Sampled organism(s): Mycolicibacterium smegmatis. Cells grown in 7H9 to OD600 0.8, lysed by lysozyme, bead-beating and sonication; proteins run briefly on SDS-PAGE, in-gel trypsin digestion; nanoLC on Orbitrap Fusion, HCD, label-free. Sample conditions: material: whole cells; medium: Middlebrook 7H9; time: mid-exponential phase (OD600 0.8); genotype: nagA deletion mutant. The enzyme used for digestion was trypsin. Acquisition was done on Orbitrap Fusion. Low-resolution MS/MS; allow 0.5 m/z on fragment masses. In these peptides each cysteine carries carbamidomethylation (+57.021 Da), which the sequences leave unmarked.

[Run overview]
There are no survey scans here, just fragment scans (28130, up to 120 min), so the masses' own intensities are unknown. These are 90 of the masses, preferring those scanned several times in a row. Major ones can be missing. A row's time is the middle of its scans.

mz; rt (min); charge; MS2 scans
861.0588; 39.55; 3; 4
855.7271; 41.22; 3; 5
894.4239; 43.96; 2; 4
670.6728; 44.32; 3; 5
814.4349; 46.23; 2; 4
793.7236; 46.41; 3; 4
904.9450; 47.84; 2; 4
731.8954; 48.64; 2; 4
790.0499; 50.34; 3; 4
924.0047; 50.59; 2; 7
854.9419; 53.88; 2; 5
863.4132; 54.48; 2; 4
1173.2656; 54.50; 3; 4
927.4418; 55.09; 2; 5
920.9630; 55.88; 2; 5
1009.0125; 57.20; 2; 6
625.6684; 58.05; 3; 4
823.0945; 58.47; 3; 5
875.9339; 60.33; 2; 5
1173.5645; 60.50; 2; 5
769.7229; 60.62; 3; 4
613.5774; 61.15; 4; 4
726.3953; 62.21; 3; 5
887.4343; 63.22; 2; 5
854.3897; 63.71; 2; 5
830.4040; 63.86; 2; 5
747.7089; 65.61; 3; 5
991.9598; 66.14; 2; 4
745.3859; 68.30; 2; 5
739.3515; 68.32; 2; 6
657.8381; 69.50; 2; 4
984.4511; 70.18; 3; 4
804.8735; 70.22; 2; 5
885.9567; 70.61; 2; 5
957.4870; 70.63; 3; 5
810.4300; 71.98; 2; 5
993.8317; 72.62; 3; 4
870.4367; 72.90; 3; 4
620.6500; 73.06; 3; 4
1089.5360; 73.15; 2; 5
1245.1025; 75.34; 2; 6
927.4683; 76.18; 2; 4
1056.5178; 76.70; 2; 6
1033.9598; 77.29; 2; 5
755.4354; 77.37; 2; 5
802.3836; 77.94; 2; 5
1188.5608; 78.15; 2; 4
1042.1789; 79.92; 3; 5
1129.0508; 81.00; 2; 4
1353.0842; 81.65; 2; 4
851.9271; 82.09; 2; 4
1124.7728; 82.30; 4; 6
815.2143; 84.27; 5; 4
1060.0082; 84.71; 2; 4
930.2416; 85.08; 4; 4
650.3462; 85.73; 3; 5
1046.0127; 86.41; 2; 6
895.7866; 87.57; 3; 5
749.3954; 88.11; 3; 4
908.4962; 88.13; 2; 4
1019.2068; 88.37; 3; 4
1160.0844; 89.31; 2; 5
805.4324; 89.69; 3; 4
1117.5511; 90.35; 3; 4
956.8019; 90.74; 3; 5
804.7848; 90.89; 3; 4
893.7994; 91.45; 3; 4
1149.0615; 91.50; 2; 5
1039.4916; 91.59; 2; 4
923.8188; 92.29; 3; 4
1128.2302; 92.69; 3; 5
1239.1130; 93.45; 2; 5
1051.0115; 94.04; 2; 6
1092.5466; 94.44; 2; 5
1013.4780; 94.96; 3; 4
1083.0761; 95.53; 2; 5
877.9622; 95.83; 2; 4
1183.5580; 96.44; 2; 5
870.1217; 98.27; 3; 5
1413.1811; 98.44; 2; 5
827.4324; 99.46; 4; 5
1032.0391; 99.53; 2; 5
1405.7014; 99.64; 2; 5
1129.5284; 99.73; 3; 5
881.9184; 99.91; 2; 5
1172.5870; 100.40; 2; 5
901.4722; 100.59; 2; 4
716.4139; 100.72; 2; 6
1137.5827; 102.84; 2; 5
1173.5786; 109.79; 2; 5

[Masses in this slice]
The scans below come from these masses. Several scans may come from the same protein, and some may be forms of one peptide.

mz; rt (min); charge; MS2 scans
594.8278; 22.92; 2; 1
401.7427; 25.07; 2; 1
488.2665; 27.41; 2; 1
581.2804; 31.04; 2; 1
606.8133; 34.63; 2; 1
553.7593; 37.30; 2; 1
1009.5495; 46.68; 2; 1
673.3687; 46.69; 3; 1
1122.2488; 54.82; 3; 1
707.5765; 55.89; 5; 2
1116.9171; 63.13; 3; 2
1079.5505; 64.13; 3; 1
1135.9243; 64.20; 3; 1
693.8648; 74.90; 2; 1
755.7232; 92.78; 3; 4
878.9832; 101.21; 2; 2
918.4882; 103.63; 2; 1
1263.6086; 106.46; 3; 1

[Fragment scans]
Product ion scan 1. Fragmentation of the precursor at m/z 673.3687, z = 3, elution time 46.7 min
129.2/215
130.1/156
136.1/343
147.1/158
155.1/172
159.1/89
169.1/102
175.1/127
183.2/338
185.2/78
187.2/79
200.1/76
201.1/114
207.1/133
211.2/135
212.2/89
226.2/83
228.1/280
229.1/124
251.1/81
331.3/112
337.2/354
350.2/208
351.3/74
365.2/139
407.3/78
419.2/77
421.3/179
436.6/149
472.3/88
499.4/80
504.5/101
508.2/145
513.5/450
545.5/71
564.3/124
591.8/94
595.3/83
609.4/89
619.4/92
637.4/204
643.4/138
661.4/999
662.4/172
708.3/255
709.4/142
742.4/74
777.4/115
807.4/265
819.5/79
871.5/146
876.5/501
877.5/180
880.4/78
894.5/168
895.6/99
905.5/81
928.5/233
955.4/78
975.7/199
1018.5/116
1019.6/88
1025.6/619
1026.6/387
Top candidate: VLHASEAVSVPGPIPTSGTAK
Chance of being right: 99%
Identified fragments: 147.1 y1; 185.2 a2; 200.1 y2-H2O; 201.1 y2-NH3; 211.2 b4++; 331.3 y7++; 350.2 b3; 421.3 b4; 508.2 b5; 513.5 y11++; 564.3 y6; 609.4 a6; 619.4 b6-H2O; 637.4 b6; 661.4 y7; 662.4 y7 isotope; 708.3 b7; 709.4 b7 isotope; 807.4 b8; 871.5 y9; 876.5 b9-H2O; 877.5 b9-H2O isotope; 894.5 b9; 895.6 b9 isotope; 928.5 y10; 1025.6 y11; 1026.6 y11 isotope

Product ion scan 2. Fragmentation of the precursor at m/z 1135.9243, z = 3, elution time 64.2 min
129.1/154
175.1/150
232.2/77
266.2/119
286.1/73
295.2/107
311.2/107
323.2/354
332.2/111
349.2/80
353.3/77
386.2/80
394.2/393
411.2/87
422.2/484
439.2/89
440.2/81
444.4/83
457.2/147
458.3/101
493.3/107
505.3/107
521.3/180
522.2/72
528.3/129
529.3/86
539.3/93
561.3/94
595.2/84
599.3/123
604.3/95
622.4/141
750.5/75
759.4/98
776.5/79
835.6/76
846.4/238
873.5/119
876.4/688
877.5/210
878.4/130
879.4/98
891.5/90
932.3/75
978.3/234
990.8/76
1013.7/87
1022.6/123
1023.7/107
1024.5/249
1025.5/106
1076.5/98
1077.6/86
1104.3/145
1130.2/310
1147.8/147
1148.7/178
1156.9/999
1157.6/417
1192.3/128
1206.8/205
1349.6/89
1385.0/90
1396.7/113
Top candidate: QGPGVVTAGDIVPPAGVTVHNPDMHIATLNDKGK
Chance of being right: 60%
Identified fragments: 129.1 y1-H2O; 266.2 b3-NH3; 323.2 b4-NH3; 332.2 y3; 422.2 b5-NH3; 439.2 b5; 521.3 b6-NH3; 522.2 b6-NH3 isotope; 561.3 y5; 622.4 b7-NH3; 750.5 b9-NH3; 846.4 y8; 1076.5 b12-H2O; 1130.2 prec-H2O+++; 1156.9 y22++

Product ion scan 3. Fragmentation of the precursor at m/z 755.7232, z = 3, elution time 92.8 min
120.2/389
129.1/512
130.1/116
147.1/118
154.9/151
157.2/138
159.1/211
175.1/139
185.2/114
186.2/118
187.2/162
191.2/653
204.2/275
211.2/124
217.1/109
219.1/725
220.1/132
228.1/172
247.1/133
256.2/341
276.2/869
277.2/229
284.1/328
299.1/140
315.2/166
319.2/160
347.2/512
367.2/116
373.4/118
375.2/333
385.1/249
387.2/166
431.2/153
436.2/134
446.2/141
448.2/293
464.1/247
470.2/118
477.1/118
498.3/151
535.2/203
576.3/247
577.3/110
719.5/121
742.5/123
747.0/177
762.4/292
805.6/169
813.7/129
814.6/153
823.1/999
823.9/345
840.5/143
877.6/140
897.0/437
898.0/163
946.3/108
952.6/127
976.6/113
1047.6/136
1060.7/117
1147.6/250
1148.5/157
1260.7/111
Top candidate: FAGVVFPGETLSANIWKEDGK
Chance of being right: 99%
Identified fragments: 120.2 Imm-F; 129.1 y1-H2O; 147.1 y1; 159.1 Imm-W; 186.2 y2-H2O; 187.2 y2-NH3; 191.2 a2; 204.2 y2; 219.1 b2; 276.2 b3; 319.2 y3; 347.2 a4; 375.2 b4; 431.2 y4-NH3; 448.2 y4; 576.3 y5; 577.3 y5 isotope; 762.4 y6; 823.1 y15++; 946.3 y17++; 1147.6 y10; 1148.5 y10 isotope; 1260.7 y11

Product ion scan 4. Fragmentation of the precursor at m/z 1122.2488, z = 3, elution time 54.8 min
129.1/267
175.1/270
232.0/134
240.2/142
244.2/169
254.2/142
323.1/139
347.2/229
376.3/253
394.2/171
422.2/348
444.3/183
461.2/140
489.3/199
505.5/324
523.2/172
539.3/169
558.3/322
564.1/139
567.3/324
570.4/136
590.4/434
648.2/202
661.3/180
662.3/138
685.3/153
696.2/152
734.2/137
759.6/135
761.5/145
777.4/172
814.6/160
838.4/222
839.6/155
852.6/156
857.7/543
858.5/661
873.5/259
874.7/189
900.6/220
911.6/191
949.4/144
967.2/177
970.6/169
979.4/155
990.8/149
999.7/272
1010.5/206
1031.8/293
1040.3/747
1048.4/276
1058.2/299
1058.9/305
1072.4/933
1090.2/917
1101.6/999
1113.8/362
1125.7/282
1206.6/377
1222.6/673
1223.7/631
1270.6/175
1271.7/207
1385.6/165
Top candidate: KQGPGVVTAGDIVPPAGVTVHNPDM(ox)HIATLNDK
Chance of being right: 90%
Identified fragments: 129.1 b2++ or y1-H2O; 240.2 b2-NH3; 244.2 y2-H2O; 376.3 y3; 394.2 b4-NH3; 489.3 y4; 567.3 b6; 590.4 y5; 661.3 y6; 761.5 y13++; 838.4 b9; 873.5 b19++; 900.6 y26+++; 911.6 y8; 1010.5 b11; 1048.4 b22++; 1058.9 y9; 1072.4 y20++; 1222.6 b13; 1223.7 b13 isotope; 1270.6 y11

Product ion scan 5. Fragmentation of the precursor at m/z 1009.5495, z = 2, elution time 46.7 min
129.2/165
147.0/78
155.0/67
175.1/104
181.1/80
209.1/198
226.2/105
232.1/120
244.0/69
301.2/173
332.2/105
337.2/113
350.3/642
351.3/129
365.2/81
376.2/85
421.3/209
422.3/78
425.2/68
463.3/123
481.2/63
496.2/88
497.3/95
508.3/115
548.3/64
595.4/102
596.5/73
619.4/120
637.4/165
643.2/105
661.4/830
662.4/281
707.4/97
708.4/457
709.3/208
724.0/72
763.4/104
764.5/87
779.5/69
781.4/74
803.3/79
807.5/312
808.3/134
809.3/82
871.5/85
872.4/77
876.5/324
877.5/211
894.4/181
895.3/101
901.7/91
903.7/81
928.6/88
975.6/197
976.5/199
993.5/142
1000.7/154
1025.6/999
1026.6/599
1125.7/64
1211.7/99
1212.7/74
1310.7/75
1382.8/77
The same neutral mass as scan 1, at another charge and at about the same time. Shared peaks include scan 1's b6, b7, b8, b9, y7, y9, y10 and y11.
Top candidate: VLHASEAVSVPGPIPTSGTAK
Chance of being right: 99%
Identified fragments: 129.2 y1-H2O; 301.2 y3-H2O; 332.2 b3-H2O; 350.3 b3; 351.3 b3 isotope; 376.2 y4; 421.3 b4; 422.3 b4 isotope; 463.3 y5; 508.3 b5; 619.4 b6-H2O; 637.4 b6; 661.4 y7; 662.4 y7 isotope; 708.4 b7; 709.3 b7 isotope; 779.5 a8; 807.5 b8; 808.3 b8 isotope; 871.5 y9; 876.5 b9-H2O; 877.5 b9-H2O isotope; 894.4 b9; 895.3 b9 isotope; 903.7 y19++; 928.6 y10; 975.6 b10-H2O; 993.5 b10; 1000.7 prec-H2O++; 1025.6 y11; 1026.6 y11 isotope; 1211.7 y13; 1212.7 y13 isotope; 1310.7 y14

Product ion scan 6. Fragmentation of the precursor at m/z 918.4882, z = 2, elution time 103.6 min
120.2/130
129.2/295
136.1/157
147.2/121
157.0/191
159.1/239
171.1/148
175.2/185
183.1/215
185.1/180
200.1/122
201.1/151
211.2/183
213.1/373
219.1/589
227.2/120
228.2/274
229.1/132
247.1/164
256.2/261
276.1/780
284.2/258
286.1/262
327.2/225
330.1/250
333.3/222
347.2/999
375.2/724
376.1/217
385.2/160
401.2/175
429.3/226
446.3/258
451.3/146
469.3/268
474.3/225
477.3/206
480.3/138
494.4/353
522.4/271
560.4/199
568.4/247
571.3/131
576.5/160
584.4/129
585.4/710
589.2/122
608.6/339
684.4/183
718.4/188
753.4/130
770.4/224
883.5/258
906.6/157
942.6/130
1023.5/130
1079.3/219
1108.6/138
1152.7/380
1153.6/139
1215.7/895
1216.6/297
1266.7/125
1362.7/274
Relative to scan 3, the neutral mass is about 429.19 Da lighter. The peaks in common include scan 3's b2, b3, b4 and y1. Shifted by that mass, divided by the ion's charge: that scan's y6 to 333.3 (y2 here), y15++ to 608.6 (y11++ here).
Top candidate: FAGVVFPGETLSANIWK
Chance of being right: 99%
Identified fragments: 129.2 y1-H2O; 147.2 y1; 159.1 Imm-W; 201.1 b2-H2O; 219.1 b2; 276.1 b3; 333.3 y2; 347.2 a4; 375.2 b4; 376.1 b4 isotope; 429.3 y3-NH3; 446.3 y3; 474.3 b5; 560.4 y4; 608.6 y11++; 718.4 y6 or b7; 1215.7 y11; 1216.6 y11 isotope; 1362.7 y12

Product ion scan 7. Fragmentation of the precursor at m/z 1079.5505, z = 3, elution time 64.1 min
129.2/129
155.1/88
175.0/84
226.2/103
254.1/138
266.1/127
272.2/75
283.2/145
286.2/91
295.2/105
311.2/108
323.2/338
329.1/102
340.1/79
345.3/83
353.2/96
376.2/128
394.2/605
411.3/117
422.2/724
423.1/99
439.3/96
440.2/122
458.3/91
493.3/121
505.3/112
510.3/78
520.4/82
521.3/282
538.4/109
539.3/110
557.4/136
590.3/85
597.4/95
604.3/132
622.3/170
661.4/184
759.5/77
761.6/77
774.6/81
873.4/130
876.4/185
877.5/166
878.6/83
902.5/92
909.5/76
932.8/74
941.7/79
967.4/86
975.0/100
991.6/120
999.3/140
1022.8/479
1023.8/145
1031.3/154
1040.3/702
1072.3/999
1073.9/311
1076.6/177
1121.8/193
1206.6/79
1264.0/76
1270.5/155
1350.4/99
Against scan 4, the neutral mass is about 128.09 Da lighter. Shared peaks include scan 4's y3, y5, y6, y11, y13++ and y20++. Shifted by that mass: scan 4's b6 to 439.3 (b5 here).
Top candidate: QGPGVVTAGDIVPPAGVTVHNPDM(ox)HIATLNDK
Chance of being right: 90%
Identified fragments: 129.2 y1-H2O; 266.1 b3-NH3; 283.2 b3; 323.2 b4-NH3; 340.1 b4; 376.2 y3; 422.2 b5-NH3; 423.1 b5-NH3 isotope; 439.3 b5; 510.3 a6; 520.4 b6-H2O; 521.3 b6-NH3; 538.4 b6; 590.3 y5; 622.3 b7-NH3; 661.4 y6; 761.6 y13++; 774.6 y7; 975.0 y18++ or b21-H2O++; 1072.3 y20++; 1073.9 prec-H2O+++; 1076.6 b12-H2O; 1121.8 y21++; 1264.0 y24++; 1270.5 y11; 1350.4 y26++

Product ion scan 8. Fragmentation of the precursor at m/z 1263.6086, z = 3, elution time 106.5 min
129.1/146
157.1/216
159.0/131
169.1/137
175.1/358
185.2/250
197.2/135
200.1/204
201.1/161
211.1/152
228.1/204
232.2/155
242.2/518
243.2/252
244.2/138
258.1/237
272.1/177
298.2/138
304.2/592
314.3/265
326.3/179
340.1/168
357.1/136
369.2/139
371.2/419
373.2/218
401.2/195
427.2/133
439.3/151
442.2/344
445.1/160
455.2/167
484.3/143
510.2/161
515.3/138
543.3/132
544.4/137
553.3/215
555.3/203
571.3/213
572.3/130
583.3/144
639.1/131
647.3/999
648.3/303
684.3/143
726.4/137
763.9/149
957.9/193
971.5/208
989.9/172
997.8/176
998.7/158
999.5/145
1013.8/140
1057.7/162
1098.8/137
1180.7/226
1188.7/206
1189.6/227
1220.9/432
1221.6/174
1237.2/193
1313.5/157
Top candidate: ALGAELEPIEFSWTSSDIQLYHLGLGAGADPMDER
Chance of being right: 90%
Identified fragments: 159.0 Imm-W; 175.1 y1; 185.2 b2; 242.2 b3; 304.2 y2; 401.2 y3-H2O; 442.2 b5; 555.3 b6; 647.3 y5; 648.3 y5 isotope; 684.3 b7; 1188.7 y12

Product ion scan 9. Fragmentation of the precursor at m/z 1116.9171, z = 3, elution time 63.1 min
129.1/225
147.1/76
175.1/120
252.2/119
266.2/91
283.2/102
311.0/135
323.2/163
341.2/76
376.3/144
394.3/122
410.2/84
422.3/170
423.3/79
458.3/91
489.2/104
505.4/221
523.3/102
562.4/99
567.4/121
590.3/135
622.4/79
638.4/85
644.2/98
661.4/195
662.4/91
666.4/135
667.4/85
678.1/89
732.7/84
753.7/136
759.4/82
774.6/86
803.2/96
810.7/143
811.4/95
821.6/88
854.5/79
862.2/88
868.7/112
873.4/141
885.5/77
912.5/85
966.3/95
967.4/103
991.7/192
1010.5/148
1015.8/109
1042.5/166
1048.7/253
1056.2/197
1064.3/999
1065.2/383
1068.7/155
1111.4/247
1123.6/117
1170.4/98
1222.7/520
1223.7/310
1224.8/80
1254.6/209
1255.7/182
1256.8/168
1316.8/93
Relative to scan 4, this peptide measures about 16.00 Da lighter. Recurring here: scan 4's b6, b11, b13, y3, y4, y5 and y6. Moved by the same mass, divided by the ion's charge: scan 4's y9 to 1042.5, y11 to 1254.6, y20++ to 1064.3.
Top candidate: KQGPGVVTAGDIVPPAGVTVHNPDMHIATLNDK
Chance of being right: 99%
Identified fragments: 129.1 y1-H2O or b2++; 147.1 y1; 376.3 y3; 394.3 b4-NH3; 489.2 y4; 562.4 b12++; 567.4 b6; 590.3 y5; 638.4 a7; 661.4 y6; 662.4 y6 isotope; 666.4 b7; 821.6 b9-NH3; 1010.5 b11; 1015.8 y19++; 1042.5 y9; 1064.3 y20++; 1123.6 b12; 1170.4 y22++; 1222.7 b13; 1223.7 b13 isotope; 1254.6 y11; 1255.7 y11 isotope

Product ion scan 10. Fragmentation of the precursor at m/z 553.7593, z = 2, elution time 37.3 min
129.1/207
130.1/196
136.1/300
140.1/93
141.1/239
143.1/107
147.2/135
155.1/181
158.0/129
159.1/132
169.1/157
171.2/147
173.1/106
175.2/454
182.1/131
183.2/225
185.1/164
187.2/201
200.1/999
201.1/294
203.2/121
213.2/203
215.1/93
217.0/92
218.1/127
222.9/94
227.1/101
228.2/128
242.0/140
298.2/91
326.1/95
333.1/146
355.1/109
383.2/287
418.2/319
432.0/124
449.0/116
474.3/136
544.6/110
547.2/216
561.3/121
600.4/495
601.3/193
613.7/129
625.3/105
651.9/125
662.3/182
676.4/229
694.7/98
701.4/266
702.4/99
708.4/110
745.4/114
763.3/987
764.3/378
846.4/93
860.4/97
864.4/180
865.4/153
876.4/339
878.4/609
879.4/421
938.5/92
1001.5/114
Top candidate: ETISEEGWR
Chance of being right: 99%
Identified fragments: 158.0 y1-NH3; 159.1 Imm-W; 175.2 y1; 203.2 a2; 213.2 b2-H2O; 326.1 b3-H2O; 418.2 y3; 544.6 prec-H2O++; 547.2 y4; 676.4 y5; 763.3 y6; 764.3 y6 isotope; 876.4 y7

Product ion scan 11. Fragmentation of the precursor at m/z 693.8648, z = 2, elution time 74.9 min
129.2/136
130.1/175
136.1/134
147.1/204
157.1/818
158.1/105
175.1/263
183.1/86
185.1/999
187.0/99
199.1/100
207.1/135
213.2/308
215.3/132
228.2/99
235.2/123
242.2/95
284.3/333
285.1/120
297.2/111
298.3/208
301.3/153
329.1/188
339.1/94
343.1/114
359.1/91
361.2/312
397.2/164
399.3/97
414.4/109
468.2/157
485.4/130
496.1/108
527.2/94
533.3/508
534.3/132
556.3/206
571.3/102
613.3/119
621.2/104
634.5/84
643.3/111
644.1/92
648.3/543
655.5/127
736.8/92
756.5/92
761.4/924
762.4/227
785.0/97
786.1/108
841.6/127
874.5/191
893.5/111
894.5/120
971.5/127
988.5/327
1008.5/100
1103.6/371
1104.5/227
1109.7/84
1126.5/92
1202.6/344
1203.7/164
Top candidate: AIVDNLLDGDVSR
Chance of being right: 99%
Identified fragments: 157.1 a2; 175.1 y1; 185.1 b2; 284.3 b3; 361.2 y3; 399.3 b4; 496.1 b5-NH3; 533.3 y5; 534.3 y5 isotope; 648.3 y6; 761.4 y7; 762.4 y7 isotope; 874.5 y8; 893.5 b9-H2O; 894.5 b9-NH3; 971.5 y9-NH3; 988.5 y9; 1008.5 b10-H2O; 1103.6 y10; 1104.5 y10 isotope; 1202.6 y11; 1203.7 y11 isotope

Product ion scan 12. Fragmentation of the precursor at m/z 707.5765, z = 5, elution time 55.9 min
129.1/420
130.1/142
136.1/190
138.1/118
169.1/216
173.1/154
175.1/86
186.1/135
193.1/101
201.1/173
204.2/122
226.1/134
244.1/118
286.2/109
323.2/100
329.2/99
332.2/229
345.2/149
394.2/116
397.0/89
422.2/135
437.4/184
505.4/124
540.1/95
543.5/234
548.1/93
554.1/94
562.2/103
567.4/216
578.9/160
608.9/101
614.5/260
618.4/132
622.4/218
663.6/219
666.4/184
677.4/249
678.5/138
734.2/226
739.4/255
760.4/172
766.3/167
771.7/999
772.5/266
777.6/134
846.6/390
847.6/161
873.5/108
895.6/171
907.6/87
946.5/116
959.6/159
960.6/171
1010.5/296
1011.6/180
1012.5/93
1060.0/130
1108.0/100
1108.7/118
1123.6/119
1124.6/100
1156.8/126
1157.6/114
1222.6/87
Against scan 9, this peptide measures about 185.12 Da heavier. Shared peaks include scan 9's b6, b7, b11, b12 and b13. Moved by the same mass, divided by the ion's charge: scan 9's y1 to 332.2 (y3 here), y6 to 846.6 (y8 here), y20++ to 1156.8 (y22++ here).
Top candidate: KQGPGVVTAGDIVPPAGVTVHNPDMHIATLNDKGK
Chance of being right: 90%
Identified fragments: 129.1 y1-H2O or b2++; 204.2 y2; 286.2 a3; 332.2 y3; 394.2 b4-NH3; 567.4 b6; 614.5 y11++; 666.4 b7; 739.4 a8 or y21+++; 771.7 y22+++; 777.6 y14++; 846.6 y8; 847.6 y8 isotope; 895.6 b10 or y16++; 959.6 y9; 1010.5 b11; 1011.6 b11 isotope; 1123.6 b12; 1124.6 b12 isotope; 1156.8 y22++; 1222.6 b13

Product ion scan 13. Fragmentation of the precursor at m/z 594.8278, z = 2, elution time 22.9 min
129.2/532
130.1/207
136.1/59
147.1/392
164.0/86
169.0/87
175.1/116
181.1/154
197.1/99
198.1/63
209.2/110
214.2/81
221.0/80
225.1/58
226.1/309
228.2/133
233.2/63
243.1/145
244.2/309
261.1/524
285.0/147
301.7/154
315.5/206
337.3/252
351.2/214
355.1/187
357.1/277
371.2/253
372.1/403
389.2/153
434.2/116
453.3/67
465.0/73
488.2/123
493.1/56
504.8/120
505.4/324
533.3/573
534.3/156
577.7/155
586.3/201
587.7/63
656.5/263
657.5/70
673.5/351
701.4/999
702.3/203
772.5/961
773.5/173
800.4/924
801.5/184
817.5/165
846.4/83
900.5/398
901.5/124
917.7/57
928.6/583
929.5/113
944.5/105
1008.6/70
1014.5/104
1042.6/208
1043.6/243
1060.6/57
Top candidate: GRGYVPAVQNK
Chance of being right: 99%
Identified fragments: 129.2 y1-H2O; 136.1 Imm-Y; 147.1 y1; 197.1 b2-NH3; 214.2 b2; 243.1 a3 or y2-H2O; 244.2 y2-NH3; 261.1 y2; 351.2 b7++; 371.2 y3-H2O; 372.1 y3-NH3; 389.2 y3; 434.2 b4; 465.0 b9++; 488.2 y4; 533.3 b5; 534.3 b5 isotope; 656.5 y6; 657.5 y6 isotope; 701.4 b7; 702.3 b7 isotope; 800.4 b8; 801.5 b8 isotope; 928.6 b9; 929.5 b9 isotope; 1014.5 a10; 1042.6 b10

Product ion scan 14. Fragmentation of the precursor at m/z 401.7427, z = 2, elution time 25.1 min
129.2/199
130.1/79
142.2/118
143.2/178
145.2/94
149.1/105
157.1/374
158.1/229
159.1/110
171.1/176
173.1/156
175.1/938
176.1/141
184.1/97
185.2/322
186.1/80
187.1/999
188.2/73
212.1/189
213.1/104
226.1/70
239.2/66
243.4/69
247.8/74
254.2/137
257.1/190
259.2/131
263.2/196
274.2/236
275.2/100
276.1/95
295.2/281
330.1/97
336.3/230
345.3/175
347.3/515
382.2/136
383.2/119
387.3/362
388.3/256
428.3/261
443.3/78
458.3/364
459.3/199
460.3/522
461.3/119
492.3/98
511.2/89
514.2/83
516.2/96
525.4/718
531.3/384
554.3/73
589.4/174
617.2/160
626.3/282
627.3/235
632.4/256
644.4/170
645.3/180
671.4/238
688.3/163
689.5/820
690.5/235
Top candidate: IGTAIATR
Chance of being right: 99%
Identified fragments: 143.2 a2; 157.1 y1-H2O; 171.1 b2; 175.1 y1; 254.2 b3-H2O; 259.2 y2-NH3; 345.3 y7++; 347.3 y3; 443.3 y4-NH3; 460.3 y4; 461.3 y4 isotope; 531.3 y5; 632.4 y6; 671.4 y7-H2O; 689.5 y7; 690.5 y7 isotope

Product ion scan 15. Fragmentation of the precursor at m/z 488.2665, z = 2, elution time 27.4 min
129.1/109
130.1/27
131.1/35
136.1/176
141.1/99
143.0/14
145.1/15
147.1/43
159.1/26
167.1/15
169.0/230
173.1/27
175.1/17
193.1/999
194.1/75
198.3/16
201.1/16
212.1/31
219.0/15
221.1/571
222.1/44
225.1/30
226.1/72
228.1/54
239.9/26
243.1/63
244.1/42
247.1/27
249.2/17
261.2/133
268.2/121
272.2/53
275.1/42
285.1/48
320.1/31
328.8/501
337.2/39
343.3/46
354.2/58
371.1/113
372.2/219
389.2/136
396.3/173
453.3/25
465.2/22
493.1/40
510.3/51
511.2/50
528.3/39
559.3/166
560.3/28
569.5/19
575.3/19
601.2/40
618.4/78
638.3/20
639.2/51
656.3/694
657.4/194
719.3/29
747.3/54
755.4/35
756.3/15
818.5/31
Compared with scan 13, this peptide measures about 213.12 Da lighter. The peaks in common include scan 13's y1, y2, y3 and y6. Moved by the same mass: that scan's b4 to 221.1 (b2 here), b5 to 320.1 (b3 here).
Top candidate: GYVPAVQNK
Chance of being right: 99%
Identified fragments: 129.1 y1-H2O; 136.1 Imm-Y; 147.1 y1; 193.1 a2; 221.1 b2; 243.1 y2-H2O; 261.2 y2; 320.1 b3; 328.8 y6++; 371.1 y3-H2O; 372.2 y3-NH3; 389.2 y3; 559.3 y5; 560.3 y5 isotope; 656.3 y6; 657.4 y6 isotope; 755.4 y7; 756.3 y7 isotope

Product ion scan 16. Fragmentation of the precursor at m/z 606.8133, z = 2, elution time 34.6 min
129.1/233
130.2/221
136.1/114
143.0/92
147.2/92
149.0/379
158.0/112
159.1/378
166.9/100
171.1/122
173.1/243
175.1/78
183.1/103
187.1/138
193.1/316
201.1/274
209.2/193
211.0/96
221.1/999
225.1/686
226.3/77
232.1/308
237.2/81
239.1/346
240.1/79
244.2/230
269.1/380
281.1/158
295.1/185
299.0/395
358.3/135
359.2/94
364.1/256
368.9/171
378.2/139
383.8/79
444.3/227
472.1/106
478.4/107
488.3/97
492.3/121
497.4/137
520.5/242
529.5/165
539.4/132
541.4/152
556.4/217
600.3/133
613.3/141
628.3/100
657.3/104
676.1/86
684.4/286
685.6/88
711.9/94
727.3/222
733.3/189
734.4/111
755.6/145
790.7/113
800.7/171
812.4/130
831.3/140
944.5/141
Top candidate: HMIFAGPPGTGK
Chance of being right: 99%
Identified fragments: 129.1 y1-H2O; 147.2 y1; 187.1 y2-NH3; 269.1 b2; 364.1 b3-H2O; 556.4 y6; 600.3 b5; 613.3 y7; 657.3 b6; 684.4 y8; 685.6 y8 isotope; 831.3 y9; 944.5 y10

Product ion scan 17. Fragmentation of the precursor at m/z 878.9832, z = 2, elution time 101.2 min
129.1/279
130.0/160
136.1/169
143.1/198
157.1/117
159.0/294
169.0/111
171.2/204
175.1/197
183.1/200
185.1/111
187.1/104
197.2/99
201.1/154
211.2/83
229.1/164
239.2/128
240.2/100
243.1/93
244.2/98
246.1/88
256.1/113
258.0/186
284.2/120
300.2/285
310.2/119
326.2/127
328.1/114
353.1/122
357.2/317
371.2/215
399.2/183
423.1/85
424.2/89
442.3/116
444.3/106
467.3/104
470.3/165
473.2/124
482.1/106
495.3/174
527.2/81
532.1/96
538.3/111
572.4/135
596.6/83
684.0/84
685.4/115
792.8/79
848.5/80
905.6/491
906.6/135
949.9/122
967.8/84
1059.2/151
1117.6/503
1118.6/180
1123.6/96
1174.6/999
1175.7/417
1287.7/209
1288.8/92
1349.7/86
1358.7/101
Top candidate: AVLDALGPDGYLVNIAR
Chance of being right: 99%
Identified fragments: 136.1 Imm-Y; 143.1 a2; 157.1 y1-H2O; 171.2 b2; 175.1 y1; 229.1 y2-NH3; 246.1 y2; 256.1 a3; 284.2 b3; 371.2 a4; 399.2 b4; 442.3 a5; 470.3 b5; 473.2 y4; 572.4 y5; 685.4 y6; 848.5 y7; 905.6 y8; 906.6 y8 isotope; 1117.6 y10; 1118.6 y10 isotope; 1174.6 y11; 1175.7 y11 isotope; 1287.7 y12; 1288.8 y12 isotope; 1358.7 y13

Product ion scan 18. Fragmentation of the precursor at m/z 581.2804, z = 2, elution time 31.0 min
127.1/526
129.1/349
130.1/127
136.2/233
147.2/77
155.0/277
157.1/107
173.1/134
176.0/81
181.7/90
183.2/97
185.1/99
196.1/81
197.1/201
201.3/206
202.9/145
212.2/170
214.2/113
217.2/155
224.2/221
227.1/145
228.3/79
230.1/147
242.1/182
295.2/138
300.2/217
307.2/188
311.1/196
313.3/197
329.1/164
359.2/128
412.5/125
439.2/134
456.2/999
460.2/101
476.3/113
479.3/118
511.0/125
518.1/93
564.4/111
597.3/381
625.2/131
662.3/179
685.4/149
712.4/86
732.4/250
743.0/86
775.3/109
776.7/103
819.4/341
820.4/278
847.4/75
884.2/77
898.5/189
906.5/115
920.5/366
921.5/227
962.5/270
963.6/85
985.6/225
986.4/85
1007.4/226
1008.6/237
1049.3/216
Top candidate: GPSTSFEPPSR
Chance of being right: 99%
Identified fragments: 127.1 a2; 155.0 b2; 157.1 y1-H2O; 214.2 a3; 242.1 b3; 359.2 y3; 456.2 y4; 732.4 y6; 819.4 y7; 920.5 y8; 921.5 y8 isotope; 1007.4 y9

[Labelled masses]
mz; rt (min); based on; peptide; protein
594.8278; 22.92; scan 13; GRGYVPAVQNK; rpoA
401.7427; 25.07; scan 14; IGTAIATR; D-isomer specific 2-hydroxyacid dehydrogenase (A0R5A8)
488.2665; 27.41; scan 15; GYVPAVQNK; rpoA
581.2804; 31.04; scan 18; GPSTSFEPPSR; MaoC-like dehydratase (I7FLM5)
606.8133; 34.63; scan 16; HMIFAGPPGTGK; eccA1
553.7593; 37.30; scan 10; ETISEEGWR; Short-chain dehydrogenase/reductase SDR (I7G8P9)
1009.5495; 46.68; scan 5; VLHASEAVSVPGPIPTSGTAK; MaoC-like dehydratase (I7FLM5)
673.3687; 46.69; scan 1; VLHASEAVSVPGPIPTSGTAK; MaoC-like dehydratase (I7FLM5)
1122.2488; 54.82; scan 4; KQGPGVVTAGDIVPPAGVTVHNPDM(ox)HIATLNDK; rpoA
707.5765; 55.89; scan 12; KQGPGVVTAGDIVPPAGVTVHNPDMHIATLNDKGK; rpoA
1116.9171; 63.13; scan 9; KQGPGVVTAGDIVPPAGVTVHNPDMHIATLNDK; rpoA
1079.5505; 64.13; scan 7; QGPGVVTAGDIVPPAGVTVHNPDM(ox)HIATLNDK; rpoA
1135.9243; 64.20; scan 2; QGPGVVTAGDIVPPAGVTVHNPDMHIATLNDKGK (uncertain); rpoA, if the peptide is right
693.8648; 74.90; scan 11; AIVDNLLDGDVSR; MaoC-like dehydratase (I7FLM5)
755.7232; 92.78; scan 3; FAGVVFPGETLSANIWKEDGK; MaoC-like dehydratase (I7FLM5)
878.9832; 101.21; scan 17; AVLDALGPDGYLVNIAR; D-isomer specific 2-hydroxyacid dehydrogenase (A0R5A8)
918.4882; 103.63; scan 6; FAGVVFPGETLSANIWK; MaoC-like dehydratase (I7FLM5)
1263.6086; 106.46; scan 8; ALGAELEPIEFSWTSSDIQLYHLGLGAGADPMDER; MaoC-like dehydratase (I7FLM5)

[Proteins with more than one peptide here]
- Scans 1, 3, 5, 6, 8, 11 and 18: 6 peptides of MaoC-like dehydratase (MSMEI_5782, I7FLM5). These scans cover residues 8-42, 85-105, 156-166, 222-234 and 242-262 of its 286 residues.
- Scans 4, 7, 9, 12, 13 and 15: 5 peptides of DNA-directed RNA polymerase subunit alpha (rpoA, A0QSL8). These scans cover residues 99-133 and 143-153 of its 350 residues. Scan 2 may belong here too.
- Scans 14 and 17: 2 peptides of D-isomer specific 2-hydroxyacid dehydrogenase (MSMEG_6126, A0R5A8). These scans cover residues 167-174 and 228-244 of its 337 residues.